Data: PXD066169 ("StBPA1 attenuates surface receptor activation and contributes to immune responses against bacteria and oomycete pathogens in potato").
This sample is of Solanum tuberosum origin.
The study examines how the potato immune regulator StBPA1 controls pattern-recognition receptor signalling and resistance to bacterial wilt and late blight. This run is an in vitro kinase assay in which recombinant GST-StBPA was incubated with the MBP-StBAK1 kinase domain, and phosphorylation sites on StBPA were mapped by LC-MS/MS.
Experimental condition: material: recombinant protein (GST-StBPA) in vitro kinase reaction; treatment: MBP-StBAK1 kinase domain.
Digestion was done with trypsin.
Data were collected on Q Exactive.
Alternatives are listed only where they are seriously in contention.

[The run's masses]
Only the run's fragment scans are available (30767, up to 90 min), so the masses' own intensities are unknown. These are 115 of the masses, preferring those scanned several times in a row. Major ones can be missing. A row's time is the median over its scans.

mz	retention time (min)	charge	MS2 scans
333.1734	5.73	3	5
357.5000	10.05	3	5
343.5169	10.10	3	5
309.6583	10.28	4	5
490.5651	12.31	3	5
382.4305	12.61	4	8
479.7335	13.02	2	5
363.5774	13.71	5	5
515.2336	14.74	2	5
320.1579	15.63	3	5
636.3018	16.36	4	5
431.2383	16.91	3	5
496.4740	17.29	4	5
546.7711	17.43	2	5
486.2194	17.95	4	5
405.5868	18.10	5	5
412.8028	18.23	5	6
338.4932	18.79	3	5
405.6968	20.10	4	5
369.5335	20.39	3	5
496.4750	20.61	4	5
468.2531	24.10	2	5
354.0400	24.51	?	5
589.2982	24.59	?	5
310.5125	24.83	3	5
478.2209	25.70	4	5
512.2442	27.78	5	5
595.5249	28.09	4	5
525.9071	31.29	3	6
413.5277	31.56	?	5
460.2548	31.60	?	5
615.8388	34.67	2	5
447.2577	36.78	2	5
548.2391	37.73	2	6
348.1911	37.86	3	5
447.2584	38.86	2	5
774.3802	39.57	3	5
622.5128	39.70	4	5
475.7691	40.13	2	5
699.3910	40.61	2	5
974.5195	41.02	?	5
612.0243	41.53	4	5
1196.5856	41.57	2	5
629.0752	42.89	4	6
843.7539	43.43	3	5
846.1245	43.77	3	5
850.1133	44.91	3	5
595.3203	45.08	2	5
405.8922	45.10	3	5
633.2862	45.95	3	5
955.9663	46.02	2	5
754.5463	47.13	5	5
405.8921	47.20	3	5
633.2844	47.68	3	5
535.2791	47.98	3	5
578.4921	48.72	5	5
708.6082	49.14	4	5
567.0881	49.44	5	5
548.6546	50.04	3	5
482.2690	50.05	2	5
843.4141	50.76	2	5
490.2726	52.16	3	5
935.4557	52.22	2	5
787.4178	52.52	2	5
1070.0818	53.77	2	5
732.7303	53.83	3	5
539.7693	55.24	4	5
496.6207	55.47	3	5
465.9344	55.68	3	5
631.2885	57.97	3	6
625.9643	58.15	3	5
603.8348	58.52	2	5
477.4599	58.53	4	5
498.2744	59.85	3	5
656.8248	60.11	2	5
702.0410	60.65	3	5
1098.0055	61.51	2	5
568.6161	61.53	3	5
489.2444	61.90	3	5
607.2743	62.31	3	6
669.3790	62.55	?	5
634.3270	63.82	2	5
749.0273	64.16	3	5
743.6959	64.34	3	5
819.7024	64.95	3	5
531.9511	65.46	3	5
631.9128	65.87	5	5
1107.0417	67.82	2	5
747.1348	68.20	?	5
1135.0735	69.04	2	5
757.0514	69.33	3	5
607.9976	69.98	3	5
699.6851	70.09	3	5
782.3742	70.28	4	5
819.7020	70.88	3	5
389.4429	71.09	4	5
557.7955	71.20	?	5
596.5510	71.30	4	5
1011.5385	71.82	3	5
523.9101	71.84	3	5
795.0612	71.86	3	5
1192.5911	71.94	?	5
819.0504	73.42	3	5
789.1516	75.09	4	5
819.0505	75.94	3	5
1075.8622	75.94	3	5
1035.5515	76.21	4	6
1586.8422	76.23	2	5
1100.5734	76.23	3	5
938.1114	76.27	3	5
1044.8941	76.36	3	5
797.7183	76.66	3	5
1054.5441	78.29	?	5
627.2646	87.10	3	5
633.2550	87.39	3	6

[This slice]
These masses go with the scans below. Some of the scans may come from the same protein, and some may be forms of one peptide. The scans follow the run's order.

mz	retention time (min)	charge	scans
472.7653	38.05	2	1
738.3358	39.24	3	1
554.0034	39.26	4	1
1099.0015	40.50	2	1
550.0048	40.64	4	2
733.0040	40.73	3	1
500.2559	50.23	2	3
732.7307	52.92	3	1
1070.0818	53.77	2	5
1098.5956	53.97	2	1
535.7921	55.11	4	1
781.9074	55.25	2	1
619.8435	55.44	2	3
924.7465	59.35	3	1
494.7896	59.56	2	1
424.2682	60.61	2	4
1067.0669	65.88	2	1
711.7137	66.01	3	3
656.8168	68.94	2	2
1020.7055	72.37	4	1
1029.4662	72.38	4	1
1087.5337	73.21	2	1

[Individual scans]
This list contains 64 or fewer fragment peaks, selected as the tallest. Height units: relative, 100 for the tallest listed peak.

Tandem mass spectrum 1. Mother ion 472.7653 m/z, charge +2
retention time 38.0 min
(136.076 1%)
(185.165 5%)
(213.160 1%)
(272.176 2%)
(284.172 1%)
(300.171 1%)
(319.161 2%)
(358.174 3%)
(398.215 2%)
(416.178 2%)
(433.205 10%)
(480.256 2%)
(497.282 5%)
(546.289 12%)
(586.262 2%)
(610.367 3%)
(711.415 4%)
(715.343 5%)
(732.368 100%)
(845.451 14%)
Fragment assignments:
y6	732.368
y7	845.451
y5	546.289
y4	433.205
a2	185.165
y6-NH3	715.343
y6-NH3++	358.174
y4-NH3	416.178
internal IW-CO	272.176
y3	319.161
b2	213.160
internal IW	300.171
Suggested sequence: VIWINGDK
ID confidence: almost certain

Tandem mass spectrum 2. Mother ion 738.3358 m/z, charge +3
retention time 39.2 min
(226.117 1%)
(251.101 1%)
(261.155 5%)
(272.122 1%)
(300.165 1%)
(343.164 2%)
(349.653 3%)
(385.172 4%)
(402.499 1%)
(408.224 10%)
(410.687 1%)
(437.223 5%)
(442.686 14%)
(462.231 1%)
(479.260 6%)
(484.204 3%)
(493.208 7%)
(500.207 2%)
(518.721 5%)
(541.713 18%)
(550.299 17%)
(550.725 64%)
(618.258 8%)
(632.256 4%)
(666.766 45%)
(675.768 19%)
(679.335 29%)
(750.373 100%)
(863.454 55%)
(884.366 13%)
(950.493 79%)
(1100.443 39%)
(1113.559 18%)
Fragment assignments:
y7	750.373
y9	950.493
b9++	550.725
y8	863.454
b11-H2O++	666.766
b9	1100.443
y6	679.335
b11++	675.768
y10	1113.559
b9-H2O++	541.713
y5	550.299
b7++	442.686
b7	884.366
y3	408.224
b8++	493.208
y4	479.260
y2	261.155
b3	437.223
b6++	385.172
b10++	632.256
b5++	349.653
b8-H2O++	484.204
y4-NH3	462.231
b2	300.165
internal YS	251.101
internal AEA	272.122
Suggested sequence: (cam)-NKHM(ox)NADTDYSIAEAAFNK
ID confidence: about even
Runners-up: NK(cam)HM(ox)NADTDYSIAEAAFNK, less likely

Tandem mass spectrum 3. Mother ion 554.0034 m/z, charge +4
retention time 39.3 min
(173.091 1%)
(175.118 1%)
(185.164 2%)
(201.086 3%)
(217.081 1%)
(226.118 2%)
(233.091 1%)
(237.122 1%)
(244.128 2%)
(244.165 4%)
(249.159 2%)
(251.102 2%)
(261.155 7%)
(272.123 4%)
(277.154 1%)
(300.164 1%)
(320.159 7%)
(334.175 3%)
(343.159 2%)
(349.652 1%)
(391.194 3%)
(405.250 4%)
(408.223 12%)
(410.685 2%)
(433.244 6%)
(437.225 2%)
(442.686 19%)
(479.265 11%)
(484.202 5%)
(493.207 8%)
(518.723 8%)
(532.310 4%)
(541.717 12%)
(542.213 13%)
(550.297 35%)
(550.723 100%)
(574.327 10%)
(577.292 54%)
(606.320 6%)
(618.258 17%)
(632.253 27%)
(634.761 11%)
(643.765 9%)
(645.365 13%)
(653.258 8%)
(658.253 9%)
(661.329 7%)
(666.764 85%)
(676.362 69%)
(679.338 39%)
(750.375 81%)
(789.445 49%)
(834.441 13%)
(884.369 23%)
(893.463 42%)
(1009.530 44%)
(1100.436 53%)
Fragment assignments:
b9++	550.723
b11-H2O++	666.764
y7	750.375
b9	1100.436
y6	679.338
y5	550.297
b10++	632.253
b7	884.369
b7++	442.686
b9-NH3++	542.213
y3	408.223
b9-H2O++	541.717
y4	479.265
b8++	493.207
y6-H2O	661.329
y2	261.155
b8-H2O++	484.202
internal AEA	272.123
y3-NH3	391.194
internal AE	201.086
b3	437.225
internal AEAA	343.159
y2-NH3	244.128
internal YS	251.102
internal YS-H2O	233.091
internal AE-CO	173.091
b2	300.164
b5++	349.652
internal DT	217.081
Suggested sequence: NK(cam)HM(ox)NADTDYSIAEAAFNK
ID confidence: less likely
Runners-up: (cam)-NKHM(ox)NADTDYSIAEAAFNK, less likely; NKH(cam)M(ox)NADTDYSIAEAAFNK, less likely

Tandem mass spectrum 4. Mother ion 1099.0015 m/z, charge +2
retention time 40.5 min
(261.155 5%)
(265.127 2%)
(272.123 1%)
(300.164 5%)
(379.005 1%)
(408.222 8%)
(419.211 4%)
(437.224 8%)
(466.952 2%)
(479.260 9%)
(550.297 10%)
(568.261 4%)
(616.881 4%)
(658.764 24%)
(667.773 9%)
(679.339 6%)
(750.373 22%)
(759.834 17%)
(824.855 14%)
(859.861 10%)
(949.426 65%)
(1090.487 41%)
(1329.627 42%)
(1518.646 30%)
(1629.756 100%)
Fragment assignments:
y17++	949.426
y12	1329.627
precursor-NH3++	1090.487
b13	1518.646
b11-H2O++	658.764
y7	750.373
b13++	759.834
y5	550.297
b15++	859.861
b11++	667.773
y4	479.260
y3	408.222
b3	437.224
y6	679.339
b2	300.164
y2	261.155
b4	568.261
b3-H2O	419.211
internal AEA	272.123
Suggested sequence: NK(cam)HMNADTDYSIAEAAFNK
ID confidence: about even
Runners-up: (cam)-NKHMNADTDYSIAEAAFNK, less likely

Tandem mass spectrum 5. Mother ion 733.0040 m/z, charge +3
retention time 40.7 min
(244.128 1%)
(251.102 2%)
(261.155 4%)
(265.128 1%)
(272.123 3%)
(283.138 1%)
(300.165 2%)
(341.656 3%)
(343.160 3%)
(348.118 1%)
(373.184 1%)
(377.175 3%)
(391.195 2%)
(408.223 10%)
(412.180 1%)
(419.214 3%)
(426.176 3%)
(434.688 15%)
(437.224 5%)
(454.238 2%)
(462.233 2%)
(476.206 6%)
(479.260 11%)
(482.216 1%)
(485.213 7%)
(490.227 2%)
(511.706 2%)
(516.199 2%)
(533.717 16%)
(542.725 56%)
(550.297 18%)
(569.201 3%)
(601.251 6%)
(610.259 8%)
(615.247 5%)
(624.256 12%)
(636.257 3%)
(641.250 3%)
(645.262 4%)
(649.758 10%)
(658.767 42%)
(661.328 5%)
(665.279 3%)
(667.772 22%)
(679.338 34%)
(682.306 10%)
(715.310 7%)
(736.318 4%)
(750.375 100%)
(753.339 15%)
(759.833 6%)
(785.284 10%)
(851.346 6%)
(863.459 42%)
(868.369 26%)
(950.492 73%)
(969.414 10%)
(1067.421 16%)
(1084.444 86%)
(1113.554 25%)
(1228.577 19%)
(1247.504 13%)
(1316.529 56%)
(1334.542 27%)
Fragment assignments:
y7	750.375
b9	1084.444
y9	950.492
b9++	542.725
b11-H2O	1316.529
y8	863.459
b11-H2O++	658.767
y6	679.338
b11	1334.542
b7	868.369
y10	1113.554
b11++	667.772
y11	1228.577
y5	550.297
b9-H2O++	533.717
b9-NH3	1067.421
b7++	434.688
b6	753.339
b10	1247.504
b10++	624.256
y4	479.260
y3	408.223
b5	682.306
b8	969.414
b12-H2O++	715.310
b8++	485.213
b7-NH3	851.346
b8-H2O++	476.206
b13++	759.833
b3	437.224
y6-H2O	661.328
b10-H2O++	615.247
y2	261.155
b6-NH3	736.318
b5++	341.656
b6++	377.175
internal AEA	272.123
internal AEAA	343.160
b3-H2O	419.214
b5-NH3	665.279
b7-NH3++	426.176
y4-NH3	462.233
b2	300.165
y3-NH3	391.195
internal YS	251.102
y2-NH3	244.128
b2-NH3	283.138
Suggested sequence: (cam)-NKHMNADTDYSIAEAAFNK
ID confidence: about even
Runners-up: NK(cam)HMNADTDYSIAEAAFNK, less likely

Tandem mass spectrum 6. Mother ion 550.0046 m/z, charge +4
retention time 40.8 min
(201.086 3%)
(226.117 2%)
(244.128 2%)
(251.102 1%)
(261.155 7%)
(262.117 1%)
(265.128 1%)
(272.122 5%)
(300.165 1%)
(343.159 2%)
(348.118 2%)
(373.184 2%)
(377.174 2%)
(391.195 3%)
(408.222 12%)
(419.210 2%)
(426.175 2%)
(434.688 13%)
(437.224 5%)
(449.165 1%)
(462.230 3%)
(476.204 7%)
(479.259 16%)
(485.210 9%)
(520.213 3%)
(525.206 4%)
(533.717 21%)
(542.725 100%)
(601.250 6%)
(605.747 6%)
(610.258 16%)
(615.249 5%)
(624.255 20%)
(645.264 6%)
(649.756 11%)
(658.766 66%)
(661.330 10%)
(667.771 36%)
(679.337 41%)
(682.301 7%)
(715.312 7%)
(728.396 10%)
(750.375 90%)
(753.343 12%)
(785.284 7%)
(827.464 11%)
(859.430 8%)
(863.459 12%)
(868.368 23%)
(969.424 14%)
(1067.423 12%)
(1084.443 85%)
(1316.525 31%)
Fragment assignments:
b9++	542.725
y7	750.375
b9	1084.443
b11-H2O++	658.766
y6	679.337
b11++	667.771
b11-H2O	1316.525
b7	868.368
b9-H2O++	533.717
b10++	624.255
y4	479.259
b8	969.424
b7++	434.688
b9-NH3	1067.423
y3	408.222
b6	753.343
y8	863.459
y6-H2O	661.330
b8++	485.210
b5	682.301
b12-H2O++	715.312
y2	261.155
b8-H2O++	476.204
b10-H2O++	615.249
b3	437.224
internal AEA	272.122
y3-NH3	391.195
y4-NH3	462.230
internal AE	201.086
b7-NH3++	426.175
b6++	377.174
internal AEAA	343.159
b3-H2O	419.210
y2-NH3	244.128
internal YS	251.102
b2	300.165
internal FN	262.117
Suggested sequence: (cam)-NKHMNADTDYSIAEAAFNK
ID confidence: less likely
Runners-up: NK(cam)HMNADTDYSIAEAAFNK, less likely; NKH(cam)MNADTDYSIAEAAFNK, less likely

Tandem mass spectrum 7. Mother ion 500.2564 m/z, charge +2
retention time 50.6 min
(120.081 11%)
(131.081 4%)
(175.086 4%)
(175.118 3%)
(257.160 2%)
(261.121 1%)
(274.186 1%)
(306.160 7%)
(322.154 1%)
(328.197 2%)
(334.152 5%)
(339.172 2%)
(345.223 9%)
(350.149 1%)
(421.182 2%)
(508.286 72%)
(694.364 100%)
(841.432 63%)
Fragment assignments:
y5	694.364
y4	508.286
y6	841.432
immonium F	120.081
y3	345.223
internal FW-CO	306.160
internal FW	334.152
a2	131.081
y1	175.118
y5-NH3++	339.172
y3-NH3	328.197
internal WYA	421.182
y2-NH3	257.160
y2	274.186
internal WY-CO	322.154
internal WY	350.149
Suggested sequence: SAFWYAVR
ID confidence: almost certain

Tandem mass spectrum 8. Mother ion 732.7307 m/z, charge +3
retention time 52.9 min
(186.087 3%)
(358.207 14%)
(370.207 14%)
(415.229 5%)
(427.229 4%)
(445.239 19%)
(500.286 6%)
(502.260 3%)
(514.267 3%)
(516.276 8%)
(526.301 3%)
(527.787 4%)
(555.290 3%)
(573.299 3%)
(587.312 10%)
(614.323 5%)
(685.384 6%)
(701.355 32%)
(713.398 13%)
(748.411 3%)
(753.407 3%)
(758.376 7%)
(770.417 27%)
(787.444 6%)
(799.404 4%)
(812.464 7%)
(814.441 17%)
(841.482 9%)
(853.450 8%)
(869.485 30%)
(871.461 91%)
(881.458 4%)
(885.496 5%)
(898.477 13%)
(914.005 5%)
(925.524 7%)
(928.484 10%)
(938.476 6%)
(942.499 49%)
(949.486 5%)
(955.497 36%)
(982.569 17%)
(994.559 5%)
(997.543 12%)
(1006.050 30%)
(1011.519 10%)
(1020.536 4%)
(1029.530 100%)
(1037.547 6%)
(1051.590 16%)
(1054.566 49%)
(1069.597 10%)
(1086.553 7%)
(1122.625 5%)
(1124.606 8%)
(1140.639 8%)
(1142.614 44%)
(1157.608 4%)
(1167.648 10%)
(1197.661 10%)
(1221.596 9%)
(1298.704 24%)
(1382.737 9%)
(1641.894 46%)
Fragment assignments:
y11	1029.530
y9	871.461
y10	942.499
b10	1054.566
y17	1641.894
y12	1142.614
b9	955.497
y7	701.355
y20++	1006.050
y14	1298.704
y4	445.239
y8	814.441
y3	358.207
internal PSK(cam)	370.207
internal PSK(cam)PFV	713.398
b8	898.477
y20-NH3++	997.543
y11-H2O	1011.519
b11	1167.648
y6	587.312
b14	1382.737
y5	516.276
y9-H2O	853.450
y12-H2O	1124.606
b9-NH3	938.476
b10-NH3	1037.547
internal PFVGV	500.286
y18++	914.005
y4-H2O	427.229
b10++	527.787
b7	799.404
b8-NH3	881.458
b2	186.087
b5	555.290
b15++	748.411
Suggested sequence: GQPSK(cam)PFVGVLSAGINAASPNK
ID confidence: more likely than not

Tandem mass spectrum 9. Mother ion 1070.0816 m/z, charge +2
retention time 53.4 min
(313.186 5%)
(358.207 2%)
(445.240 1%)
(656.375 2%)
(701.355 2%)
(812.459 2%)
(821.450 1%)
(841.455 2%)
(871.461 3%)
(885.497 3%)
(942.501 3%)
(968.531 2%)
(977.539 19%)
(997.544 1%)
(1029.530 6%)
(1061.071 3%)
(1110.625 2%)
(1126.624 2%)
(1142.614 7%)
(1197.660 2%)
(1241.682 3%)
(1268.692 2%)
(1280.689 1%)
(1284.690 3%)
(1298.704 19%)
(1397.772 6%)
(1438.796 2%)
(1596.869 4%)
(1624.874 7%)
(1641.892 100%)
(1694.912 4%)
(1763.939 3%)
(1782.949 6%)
Fragment assignments:
y17	1641.892
y20++	977.539
y14	1298.704
y17-NH3	1624.874
y12	1142.614
y11	1029.530
y15	1397.772
internal PSK	313.186
b18	1694.912
y18++	885.497
precursor-H2O++	1061.071
y9	871.461
y10	942.501
b19-H2O	1763.939
y13	1241.682
b15	1438.796
internal PSKPFV	656.375
y7	701.355
b12	1197.660
y20-H2O++	968.531
b8	841.455
y3	358.207
b11	1110.625
b13	1268.692
y4	445.240
b10	997.544
y17++	821.450
y14-H2O	1280.689
Suggested sequence: GQPSKPFVGVLSAGINAASPNK
ID confidence: almost certain

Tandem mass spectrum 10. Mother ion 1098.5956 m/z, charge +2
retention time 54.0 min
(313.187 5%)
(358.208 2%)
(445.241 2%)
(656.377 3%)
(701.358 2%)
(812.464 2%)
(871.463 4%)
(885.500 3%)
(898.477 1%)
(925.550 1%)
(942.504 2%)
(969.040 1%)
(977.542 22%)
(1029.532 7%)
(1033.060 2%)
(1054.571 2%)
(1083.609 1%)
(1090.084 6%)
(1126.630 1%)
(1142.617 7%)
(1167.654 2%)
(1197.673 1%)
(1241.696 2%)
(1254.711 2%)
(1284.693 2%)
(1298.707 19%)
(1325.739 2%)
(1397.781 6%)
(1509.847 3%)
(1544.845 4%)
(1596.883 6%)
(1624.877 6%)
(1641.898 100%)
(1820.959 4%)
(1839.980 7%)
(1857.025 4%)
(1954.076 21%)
Compared with scan 9, the neutral mass is about 57.03 Da heavier. Recurring here: that scan's y11, y12, y13, y14, y15, y17, y18++ and y20++. Moved by the same mass: scan 9's b8 to 898.477, b10 to 1054.571, b11 to 1167.654.
Fragment assignments:
y17	1641.898
y20++	977.542
y20	1954.076
y14	1298.707
y12	1142.617
y11	1029.532
precursor-NH3++	1090.084
y17-NH3	1624.877
y15	1397.781
internal PSK	313.187
b19-H2O	1820.959
y16	1544.845
y19	1857.025
y9	871.463
y18++	885.500
internal PSKPFV	656.377
y10	942.504
y3	358.208
y13	1241.696
y4	445.241
b11	1167.654
y7	701.358
b10	1054.571
y21-NH3++	1033.060
b8	898.477
Suggested sequence: (cam)-GQPSKPFVGVLSAGINAASPNK
ID confidence: more likely than not

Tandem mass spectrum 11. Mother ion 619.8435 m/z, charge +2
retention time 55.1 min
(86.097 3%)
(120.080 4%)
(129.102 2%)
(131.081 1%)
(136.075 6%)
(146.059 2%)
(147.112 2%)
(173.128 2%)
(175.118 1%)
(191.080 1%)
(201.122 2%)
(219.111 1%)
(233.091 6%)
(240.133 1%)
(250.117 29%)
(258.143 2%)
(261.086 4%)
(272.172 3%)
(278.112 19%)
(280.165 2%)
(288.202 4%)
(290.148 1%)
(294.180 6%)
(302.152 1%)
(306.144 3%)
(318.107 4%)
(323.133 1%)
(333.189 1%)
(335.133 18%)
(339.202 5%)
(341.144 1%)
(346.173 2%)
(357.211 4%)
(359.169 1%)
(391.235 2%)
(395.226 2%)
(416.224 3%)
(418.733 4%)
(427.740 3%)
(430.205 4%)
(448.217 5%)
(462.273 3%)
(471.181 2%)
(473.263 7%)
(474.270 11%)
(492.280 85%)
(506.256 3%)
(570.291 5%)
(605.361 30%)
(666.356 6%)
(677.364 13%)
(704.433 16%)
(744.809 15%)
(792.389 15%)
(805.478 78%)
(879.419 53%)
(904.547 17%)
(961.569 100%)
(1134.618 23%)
Fragment assignments:
y9	961.569
y4	492.280
y7	805.478
y5	605.361
a2	250.117
b2	278.112
b3	335.133
y8	904.547
y6	704.433
y4-H2O	474.270
immonium Y	136.075
y2	294.180
immonium F	120.080
internal GVTV	357.211
b2-NH3	261.086
b3-NH3	318.107
immonium L/I	86.097
internal VT	201.122
internal PTF	346.173
y3	395.226
y1	147.112
internal GVT	258.143
y1-H2O	129.102
internal VT-CO	173.128
internal GVT-H2O	240.133
Suggested sequence: NYGVTVLPTFK
ID confidence: almost certain

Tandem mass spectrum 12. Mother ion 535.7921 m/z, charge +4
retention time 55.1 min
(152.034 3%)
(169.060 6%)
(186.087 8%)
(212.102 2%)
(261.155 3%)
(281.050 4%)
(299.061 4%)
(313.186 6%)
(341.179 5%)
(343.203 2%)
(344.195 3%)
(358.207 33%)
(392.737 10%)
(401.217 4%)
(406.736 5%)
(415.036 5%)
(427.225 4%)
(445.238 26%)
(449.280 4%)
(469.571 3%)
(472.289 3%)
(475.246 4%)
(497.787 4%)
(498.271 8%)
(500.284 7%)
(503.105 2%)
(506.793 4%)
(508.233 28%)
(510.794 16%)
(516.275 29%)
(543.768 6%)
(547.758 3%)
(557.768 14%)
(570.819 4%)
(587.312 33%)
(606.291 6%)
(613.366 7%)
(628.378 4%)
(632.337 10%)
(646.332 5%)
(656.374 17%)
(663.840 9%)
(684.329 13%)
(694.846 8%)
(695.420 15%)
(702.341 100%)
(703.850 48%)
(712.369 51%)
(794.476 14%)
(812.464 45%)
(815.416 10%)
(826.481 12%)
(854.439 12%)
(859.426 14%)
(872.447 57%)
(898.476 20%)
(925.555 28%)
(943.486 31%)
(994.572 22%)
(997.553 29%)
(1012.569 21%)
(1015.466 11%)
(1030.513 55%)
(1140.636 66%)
Against scan 9, the neutral mass is about 0.99 Da heavier. Recurring here: scan 9's b10, y3 and y4. Shifted by that mass: scan 9's y7 to 702.341, y9 to 872.447, y10 to 943.486, y11 to 1030.513.
Fragment assignments:
y7	702.341
y9	872.447
y11	1030.513
y6	587.312
y3	358.207
y10	943.486
b10	997.553
y5	516.275
y4	445.238
b9	898.476
internal PSKPFV	656.374
y7-H2O	684.329
y9-H2O	854.439
y8	815.416
b2	186.087
b5	498.271
internal PFVGV	500.284
internal PFVGVL	613.366
internal PSK	313.186
b2-NH3	169.060
y3-NH3	341.179
y4-H2O	427.225
internal PFVG	401.217
y2	261.155
internal PFV	344.195
internal KPFV	472.289
internal PN	212.102
Suggested sequence: GQPSKPFVGVLSAGIN(deam)AASPNK
ID confidence: almost certain

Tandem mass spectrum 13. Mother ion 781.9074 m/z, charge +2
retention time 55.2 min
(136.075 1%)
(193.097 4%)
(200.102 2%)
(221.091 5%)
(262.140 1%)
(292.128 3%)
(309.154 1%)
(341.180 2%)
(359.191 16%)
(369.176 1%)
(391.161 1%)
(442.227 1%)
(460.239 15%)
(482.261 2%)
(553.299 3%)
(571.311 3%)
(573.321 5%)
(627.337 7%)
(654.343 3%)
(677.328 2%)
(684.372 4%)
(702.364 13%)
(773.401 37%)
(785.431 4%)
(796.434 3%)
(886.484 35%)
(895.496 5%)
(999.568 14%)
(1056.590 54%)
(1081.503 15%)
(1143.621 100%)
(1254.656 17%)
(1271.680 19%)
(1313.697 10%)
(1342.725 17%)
Fragment assignments:
y11	1143.621
y10	1056.590
y7	773.401
y8	886.484
y12	1271.680
y13	1342.725
y12-NH3	1254.656
y3	359.191
y4	460.239
y9	999.568
y6	702.364
y12-H2O++	627.337
b2	221.091
y5	573.321
a2	193.097
b3	292.128
y3-H2O	341.180
b7	677.328
internal AQ	200.102
y2	262.140
immonium Y	136.075
y4-H2O	442.227
Suggested sequence: GYAQSGLLAEITPDK
ID confidence: almost certain

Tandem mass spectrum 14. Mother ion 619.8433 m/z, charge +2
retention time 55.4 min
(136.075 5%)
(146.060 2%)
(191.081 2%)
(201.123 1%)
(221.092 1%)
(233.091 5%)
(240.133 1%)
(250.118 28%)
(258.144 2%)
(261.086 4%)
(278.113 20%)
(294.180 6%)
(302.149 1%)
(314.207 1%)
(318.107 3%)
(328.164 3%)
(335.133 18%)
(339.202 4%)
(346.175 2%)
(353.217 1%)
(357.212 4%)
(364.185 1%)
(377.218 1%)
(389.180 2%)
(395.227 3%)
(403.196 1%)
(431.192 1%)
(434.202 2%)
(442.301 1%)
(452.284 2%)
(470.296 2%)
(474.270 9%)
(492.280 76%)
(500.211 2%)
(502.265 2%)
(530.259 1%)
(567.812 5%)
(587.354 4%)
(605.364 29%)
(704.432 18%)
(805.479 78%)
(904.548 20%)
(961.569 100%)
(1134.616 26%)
Same precursor as scan 11 and at about the same time. The peaks in common include scan 11's y2, y3, y4, y5, y6, y7, y8 and y9.
Fragment assignments:
y9	961.569
y7	805.479
y4	492.280
y5	605.364
a2	250.118
b2	278.113
y8	904.548
y6	704.432
b3	335.133
y4-H2O	474.270
y2	294.180
immonium Y	136.075
y5-H2O	587.354
internal GVTV	357.212
b2-NH3	261.086
b3-NH3	318.107
y3	395.227
internal PTF-H2O	328.164
internal GVT	258.144
internal PTF	346.175
b4	434.202
internal VT	201.123
internal GVT-H2O	240.133
y3-H2O	377.218
internal TVL	314.207
internal YG	221.092
Suggested sequence: NYGVTVLPTFK
ID confidence: almost certain

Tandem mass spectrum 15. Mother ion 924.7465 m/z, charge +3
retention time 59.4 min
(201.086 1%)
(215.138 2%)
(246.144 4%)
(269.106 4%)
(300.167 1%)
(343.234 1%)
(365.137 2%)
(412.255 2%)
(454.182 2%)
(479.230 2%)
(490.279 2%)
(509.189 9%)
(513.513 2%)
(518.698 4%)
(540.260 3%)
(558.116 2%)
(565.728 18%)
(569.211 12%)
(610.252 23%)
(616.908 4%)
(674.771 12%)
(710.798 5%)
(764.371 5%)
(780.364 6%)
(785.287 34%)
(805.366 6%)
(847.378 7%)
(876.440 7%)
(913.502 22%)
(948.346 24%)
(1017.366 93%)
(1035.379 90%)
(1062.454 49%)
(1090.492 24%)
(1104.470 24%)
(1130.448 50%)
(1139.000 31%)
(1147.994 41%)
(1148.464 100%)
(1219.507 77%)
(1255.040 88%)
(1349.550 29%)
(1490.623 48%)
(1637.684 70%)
Fragment assignments:
b10	1148.464
b9-H2O	1017.366
b9	1035.379
b11	1219.507
b15	1637.684
b10-H2O	1130.448
b14	1490.623
b7	785.287
b8	948.346
b11++	610.252
b10-H2O++	565.728
b5	569.211
b12++	674.771
b9-H2O++	509.189
b2	269.106
b4	454.182
b3-H2O	365.137
internal TI	215.138
internal AE	201.086
internal NKG	300.167
Suggested sequence: HMNADTDYSIAEAAFNKGETAMTING
ID confidence: highly likely

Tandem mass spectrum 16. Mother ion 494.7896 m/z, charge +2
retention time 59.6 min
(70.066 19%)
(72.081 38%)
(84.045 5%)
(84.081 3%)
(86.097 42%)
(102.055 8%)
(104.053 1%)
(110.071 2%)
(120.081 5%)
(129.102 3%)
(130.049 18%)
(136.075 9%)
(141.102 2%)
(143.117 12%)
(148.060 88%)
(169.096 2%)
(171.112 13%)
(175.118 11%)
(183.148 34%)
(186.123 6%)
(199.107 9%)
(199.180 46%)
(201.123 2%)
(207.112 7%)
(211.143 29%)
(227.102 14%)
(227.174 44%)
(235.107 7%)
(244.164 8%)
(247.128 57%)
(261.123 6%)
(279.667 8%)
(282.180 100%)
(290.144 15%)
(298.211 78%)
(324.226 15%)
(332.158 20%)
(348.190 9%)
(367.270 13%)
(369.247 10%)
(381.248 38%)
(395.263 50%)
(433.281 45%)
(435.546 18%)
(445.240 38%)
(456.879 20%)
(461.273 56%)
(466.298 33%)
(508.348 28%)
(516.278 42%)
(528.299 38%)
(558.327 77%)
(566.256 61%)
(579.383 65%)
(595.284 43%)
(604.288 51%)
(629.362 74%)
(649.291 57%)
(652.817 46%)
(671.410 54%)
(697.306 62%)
Fragment assignments:
internal PIA	282.180
y1	148.060
b3	298.211
b5	558.327
y2	247.128
b4	461.273
b6	671.410
a2	199.180
a4	433.281
b2	227.174
immonium L/I	86.097
internal PIAV	381.248
internal IAYP	445.240
y5	528.299
immonium V	72.081
internal AYP	332.158
immonium P	70.066
y1-H2O	130.049
internal IAY	348.190
immonium Y	136.075
immonium E	102.055
immonium E-H2O	84.045
Suggested sequence: LIAYPIAVE
ID confidence: almost certain

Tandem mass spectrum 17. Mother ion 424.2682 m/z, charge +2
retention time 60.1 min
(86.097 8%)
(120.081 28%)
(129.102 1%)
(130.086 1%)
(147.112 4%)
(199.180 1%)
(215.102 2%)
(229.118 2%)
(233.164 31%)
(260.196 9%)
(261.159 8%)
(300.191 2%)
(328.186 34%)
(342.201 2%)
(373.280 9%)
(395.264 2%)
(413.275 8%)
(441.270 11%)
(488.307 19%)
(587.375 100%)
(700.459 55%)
Fragment assignments:
y5	587.375
y6	700.459
internal LVD	328.186
a2	233.164
immonium F	120.081
y4	488.307
internal LVDL	441.270
y3	373.280
y2	260.196
b2	261.159
immonium L/I	86.097
y1	147.112
internal DLI	342.201
internal DL	229.118
internal VD	215.102
y1-NH3	130.086
y1-H2O	129.102
Suggested sequence: FLVDLIK
ID confidence: almost certain

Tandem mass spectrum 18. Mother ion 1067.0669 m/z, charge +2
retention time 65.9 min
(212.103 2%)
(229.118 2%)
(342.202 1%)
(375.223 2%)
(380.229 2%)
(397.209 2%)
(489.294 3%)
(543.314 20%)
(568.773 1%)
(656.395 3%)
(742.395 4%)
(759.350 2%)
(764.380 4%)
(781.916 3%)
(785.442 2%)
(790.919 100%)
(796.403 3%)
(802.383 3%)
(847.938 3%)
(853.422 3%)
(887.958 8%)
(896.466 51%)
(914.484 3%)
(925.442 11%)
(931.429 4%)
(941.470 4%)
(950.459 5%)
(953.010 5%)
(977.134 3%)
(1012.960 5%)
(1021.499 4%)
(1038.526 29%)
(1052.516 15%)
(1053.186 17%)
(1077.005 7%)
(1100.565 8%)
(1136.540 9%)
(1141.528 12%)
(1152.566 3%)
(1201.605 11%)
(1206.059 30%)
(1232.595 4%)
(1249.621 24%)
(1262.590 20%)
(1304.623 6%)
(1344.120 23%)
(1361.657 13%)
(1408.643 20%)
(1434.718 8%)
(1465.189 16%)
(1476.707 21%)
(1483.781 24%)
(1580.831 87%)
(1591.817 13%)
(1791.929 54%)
Fragment assignments:
y13++	790.919
y13	1580.831
y15	1791.929
y15++	896.466
y12	1483.781
y5	543.314
y10	1201.605
y9	1100.565
y15-NH3++	887.958
y16++	953.010
y12++	742.395
y8	914.484
y14++	847.938
y6	656.395
y13-H2O++	781.916
internal PPK(cam)TWE	796.403
internal PALD	397.209
internal PPK(cam)	380.229
internal PN	212.103
b2	229.118
y7	785.442
y3	375.223
b3	342.202
Suggested sequence: DLLPNPPK(cam)TWEEIPALDK
ID confidence: more likely than not

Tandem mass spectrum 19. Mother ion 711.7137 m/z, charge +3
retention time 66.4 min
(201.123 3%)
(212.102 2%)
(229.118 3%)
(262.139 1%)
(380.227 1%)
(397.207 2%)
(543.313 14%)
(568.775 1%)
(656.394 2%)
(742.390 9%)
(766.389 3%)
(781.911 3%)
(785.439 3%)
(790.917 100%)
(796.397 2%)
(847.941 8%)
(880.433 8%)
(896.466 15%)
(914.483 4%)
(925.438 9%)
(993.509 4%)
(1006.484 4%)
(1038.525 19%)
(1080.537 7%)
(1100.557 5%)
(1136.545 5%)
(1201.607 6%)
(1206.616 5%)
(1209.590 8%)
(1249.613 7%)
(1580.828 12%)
Fragment assignments:
y13++	790.917
y15++	896.466
y5	543.313
y13	1580.828
y12++	742.390
y14++	847.941
y10	1201.607
y9	1100.557
y8	914.483
b2	229.118
a2	201.123
y13-H2O++	781.911
y7	785.439
internal PPK(cam)TWE	796.397
internal PALD	397.207
internal PN	212.102
y6	656.394
internal PPK(cam)	380.227
y2	262.139
Suggested sequence: DLLPNPPK(cam)TWEEIPALDK
ID confidence: more likely than not

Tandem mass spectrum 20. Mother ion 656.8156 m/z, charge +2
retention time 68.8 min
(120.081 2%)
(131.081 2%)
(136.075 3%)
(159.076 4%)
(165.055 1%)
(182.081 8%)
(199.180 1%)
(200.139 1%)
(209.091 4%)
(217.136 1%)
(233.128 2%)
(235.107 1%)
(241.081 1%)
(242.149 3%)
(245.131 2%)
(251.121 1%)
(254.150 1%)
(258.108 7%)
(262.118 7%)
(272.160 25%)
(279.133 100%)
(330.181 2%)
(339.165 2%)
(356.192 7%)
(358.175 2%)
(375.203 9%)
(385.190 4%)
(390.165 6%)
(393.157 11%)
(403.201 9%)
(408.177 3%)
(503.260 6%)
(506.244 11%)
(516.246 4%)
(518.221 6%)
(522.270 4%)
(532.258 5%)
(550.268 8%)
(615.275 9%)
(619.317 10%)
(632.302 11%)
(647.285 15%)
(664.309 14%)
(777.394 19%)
Fragment assignments:
y2	279.133
b3	272.160
b7	777.394
b6-NH3	647.285
b6	664.309
internal MFN	393.157
internal LMFN	506.244
a4	375.203
b4	403.201
y1	182.081
b5	550.268
internal NLQ	356.192
internal FN	262.118
internal QE	258.108
y4-H2O	518.221
internal FNLQ	503.260
y3-H2O	390.165
b5-H2O	532.258
a5	522.270
b2	159.076
b4-H2O	385.190
internal LQ	242.149
y3	408.177
immonium Y	136.075
a2	131.081
internal LM	245.131
immonium F	120.081
internal LM-CO	217.136
b3-H2O	254.150
Suggested sequence: SALMFNLQEPY
ID confidence: almost certain

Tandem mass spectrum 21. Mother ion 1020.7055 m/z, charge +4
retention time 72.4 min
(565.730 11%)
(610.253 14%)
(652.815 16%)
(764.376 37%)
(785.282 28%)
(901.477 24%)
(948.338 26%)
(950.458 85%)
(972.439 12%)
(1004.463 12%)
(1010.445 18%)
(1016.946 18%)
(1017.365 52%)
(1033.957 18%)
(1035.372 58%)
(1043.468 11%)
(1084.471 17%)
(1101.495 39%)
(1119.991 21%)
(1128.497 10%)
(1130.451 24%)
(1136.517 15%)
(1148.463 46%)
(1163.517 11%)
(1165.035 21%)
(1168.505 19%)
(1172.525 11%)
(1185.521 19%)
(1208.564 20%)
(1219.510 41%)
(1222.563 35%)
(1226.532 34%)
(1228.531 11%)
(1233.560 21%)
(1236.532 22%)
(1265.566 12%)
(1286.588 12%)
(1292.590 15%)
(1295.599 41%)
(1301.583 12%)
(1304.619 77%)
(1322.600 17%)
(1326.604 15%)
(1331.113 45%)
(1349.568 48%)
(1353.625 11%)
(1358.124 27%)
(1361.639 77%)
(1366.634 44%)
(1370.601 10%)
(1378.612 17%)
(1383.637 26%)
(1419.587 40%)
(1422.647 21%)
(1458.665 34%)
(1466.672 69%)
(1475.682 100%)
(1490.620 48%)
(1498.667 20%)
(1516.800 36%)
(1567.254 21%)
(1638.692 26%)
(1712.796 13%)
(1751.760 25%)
Fragment assignments:
y13	1475.682
y8	950.458
y11	1304.619
y12	1361.639
y27++	1466.672
b9	1035.372
b9-H2O	1017.365
b14	1490.620
b10	1148.463
y24++	1331.113
y25++	1366.634
b11	1219.510
y23++	1295.599
b13	1419.587
y7	764.376
y13-NH3	1458.665
b7	785.282
y25-NH3++	1358.124
b8	948.338
b10-H2O	1130.451
y21++	1165.035
y26-NH3++	1422.647
y24-NH3++	1322.600
y11++	652.815
b11++	610.253
y23-H2O++	1286.588
y9-NH3	1004.463
b10-H2O++	565.730
Suggested sequence: HMNADTDYSIAEAAFNKGETAMTINGPWAWSNIDTSK, carrying a sodium ion in place of a proton (+21.982 Da) at an undetermined site
ID confidence: about even

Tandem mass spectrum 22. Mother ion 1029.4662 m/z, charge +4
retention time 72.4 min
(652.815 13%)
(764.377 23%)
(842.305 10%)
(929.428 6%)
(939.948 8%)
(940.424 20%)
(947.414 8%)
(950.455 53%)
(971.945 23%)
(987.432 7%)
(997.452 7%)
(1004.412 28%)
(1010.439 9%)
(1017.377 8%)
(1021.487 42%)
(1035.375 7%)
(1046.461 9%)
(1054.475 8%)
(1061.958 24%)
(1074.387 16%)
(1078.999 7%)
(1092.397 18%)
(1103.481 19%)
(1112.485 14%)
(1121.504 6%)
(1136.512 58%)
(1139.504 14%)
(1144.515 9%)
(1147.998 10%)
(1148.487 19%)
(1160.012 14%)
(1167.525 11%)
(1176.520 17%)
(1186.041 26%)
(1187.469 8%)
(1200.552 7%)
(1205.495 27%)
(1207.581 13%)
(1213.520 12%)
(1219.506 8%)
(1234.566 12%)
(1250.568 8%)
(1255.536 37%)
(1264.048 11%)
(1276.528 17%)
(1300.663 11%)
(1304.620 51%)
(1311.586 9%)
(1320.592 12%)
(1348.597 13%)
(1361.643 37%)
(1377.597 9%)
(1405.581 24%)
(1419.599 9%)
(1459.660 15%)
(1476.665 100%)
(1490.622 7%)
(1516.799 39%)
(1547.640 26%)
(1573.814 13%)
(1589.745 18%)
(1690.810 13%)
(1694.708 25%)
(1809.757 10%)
Fragment assignments:
y8	950.455
y11	1304.620
y9	1021.487
y12	1361.643
b23-NH3++	1255.536
b10	1205.495
b14	1547.640
b15	1694.708
b19++	1061.958
b12	1405.581
y7	764.377
b20-H2O++	1103.481
b9	1092.397
b11	1276.528
b9-H2O	1074.387
b21-NH3++	1139.504
b20++	1112.485
y10	1207.581
y11++	652.815
b22++	1213.520
b24++	1320.592
b23++	1264.048
b21++	1147.998
b7	842.305
b25++	1377.597
b24-H2O++	1311.586
b10-H2O	1187.469
b18++	997.452
Suggested sequence: H(cam)MNADTDYSIAEAAFNKGETAMTINGPWAWSNIDTSK
ID confidence: about even
Runners-up: HMNADTD(cam)YSIAEAAFNKGETAMTINGPWAWSNIDTSK, less likely; HMNAD(cam)TDYSIAEAAFNKGETAMTINGPWAWSNIDTSK, less likely; HM(cam)NADTDYSIAEAAFNKGETAMTINGPWAWSNIDTSK, less likely

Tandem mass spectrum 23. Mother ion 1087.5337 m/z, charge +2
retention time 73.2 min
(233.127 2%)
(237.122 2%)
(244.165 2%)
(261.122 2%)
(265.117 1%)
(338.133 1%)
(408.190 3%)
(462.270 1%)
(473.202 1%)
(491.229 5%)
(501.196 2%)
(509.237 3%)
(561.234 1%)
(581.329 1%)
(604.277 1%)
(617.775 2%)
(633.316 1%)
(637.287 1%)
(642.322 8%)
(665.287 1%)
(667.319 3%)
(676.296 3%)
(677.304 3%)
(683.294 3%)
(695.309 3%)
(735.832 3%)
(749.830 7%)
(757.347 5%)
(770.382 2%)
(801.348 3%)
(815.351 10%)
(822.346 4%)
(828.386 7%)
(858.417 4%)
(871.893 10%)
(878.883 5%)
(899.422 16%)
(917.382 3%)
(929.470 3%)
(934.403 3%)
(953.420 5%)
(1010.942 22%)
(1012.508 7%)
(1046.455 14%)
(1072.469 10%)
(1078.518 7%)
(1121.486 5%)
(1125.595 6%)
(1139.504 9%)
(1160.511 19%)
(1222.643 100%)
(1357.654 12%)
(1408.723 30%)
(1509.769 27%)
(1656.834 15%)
Fragment assignments:
y12	1222.643
y13	1408.723
y14	1509.769
y9	899.422
y15	1656.834
y6	642.322
y8	828.386
y10	1012.508
precursor-H2O++	1078.518
y11	1125.595
y7	757.347
internal PYFT	509.237
b7-H2O	934.403
internal PYF	408.190
b4-NH3	501.196
internal PY	261.122
internal PY-CO	233.127
internal PLIAAD	581.329
b5	665.287
b3-NH3	338.133
Suggested sequence: QEPYFTWPLIAADGGYAFK
ID confidence: almost certain

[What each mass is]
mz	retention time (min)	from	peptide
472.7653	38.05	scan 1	VIWINGDK
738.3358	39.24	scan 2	(cam)-NKHM(ox)NADTDYSIAEAAFNK (uncertain)
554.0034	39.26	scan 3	NK(cam)HM(ox)NADTDYSIAEAAFNK (only a guess)
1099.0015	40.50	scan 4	NK(cam)HMNADTDYSIAEAAFNK (uncertain)
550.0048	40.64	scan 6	(cam)-NKHMNADTDYSIAEAAFNK (only a guess)
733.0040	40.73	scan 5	(cam)-NKHMNADTDYSIAEAAFNK (only a guess)
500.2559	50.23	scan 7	SAFWYAVR
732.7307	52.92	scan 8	GQPSK(cam)PFVGVLSAGINAASPNK (uncertain)
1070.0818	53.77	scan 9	GQPSKPFVGVLSAGINAASPNK
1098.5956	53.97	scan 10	(cam)-GQPSKPFVGVLSAGINAASPNK (uncertain)
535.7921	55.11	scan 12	GQPSKPFVGVLSAGIN(deam)AASPNK
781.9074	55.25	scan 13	GYAQSGLLAEITPDK
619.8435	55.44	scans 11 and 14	NYGVTVLPTFK
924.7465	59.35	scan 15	HMNADTDYSIAEAAFNKGETAMTING
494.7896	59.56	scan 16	LIAYPIAVE
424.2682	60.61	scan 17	FLVDLIK
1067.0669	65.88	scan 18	DLLPNPPK(cam)TWEEIPALDK (uncertain)
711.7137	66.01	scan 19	DLLPNPPK(cam)TWEEIPALDK (uncertain)
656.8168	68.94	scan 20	SALMFNLQEPY
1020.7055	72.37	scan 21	HMNADTDYSIAEAAFNKGETAMTINGPWAWSNIDTSK and a sodium ion in place of a proton (+21.982 Da), position not fixed by the fragments (only a guess)
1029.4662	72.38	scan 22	H(cam)MNADTDYSIAEAAFNKGETAMTINGPWAWSNIDTSK (only a guess)
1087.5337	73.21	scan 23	QEPYFTWPLIAADGGYAFK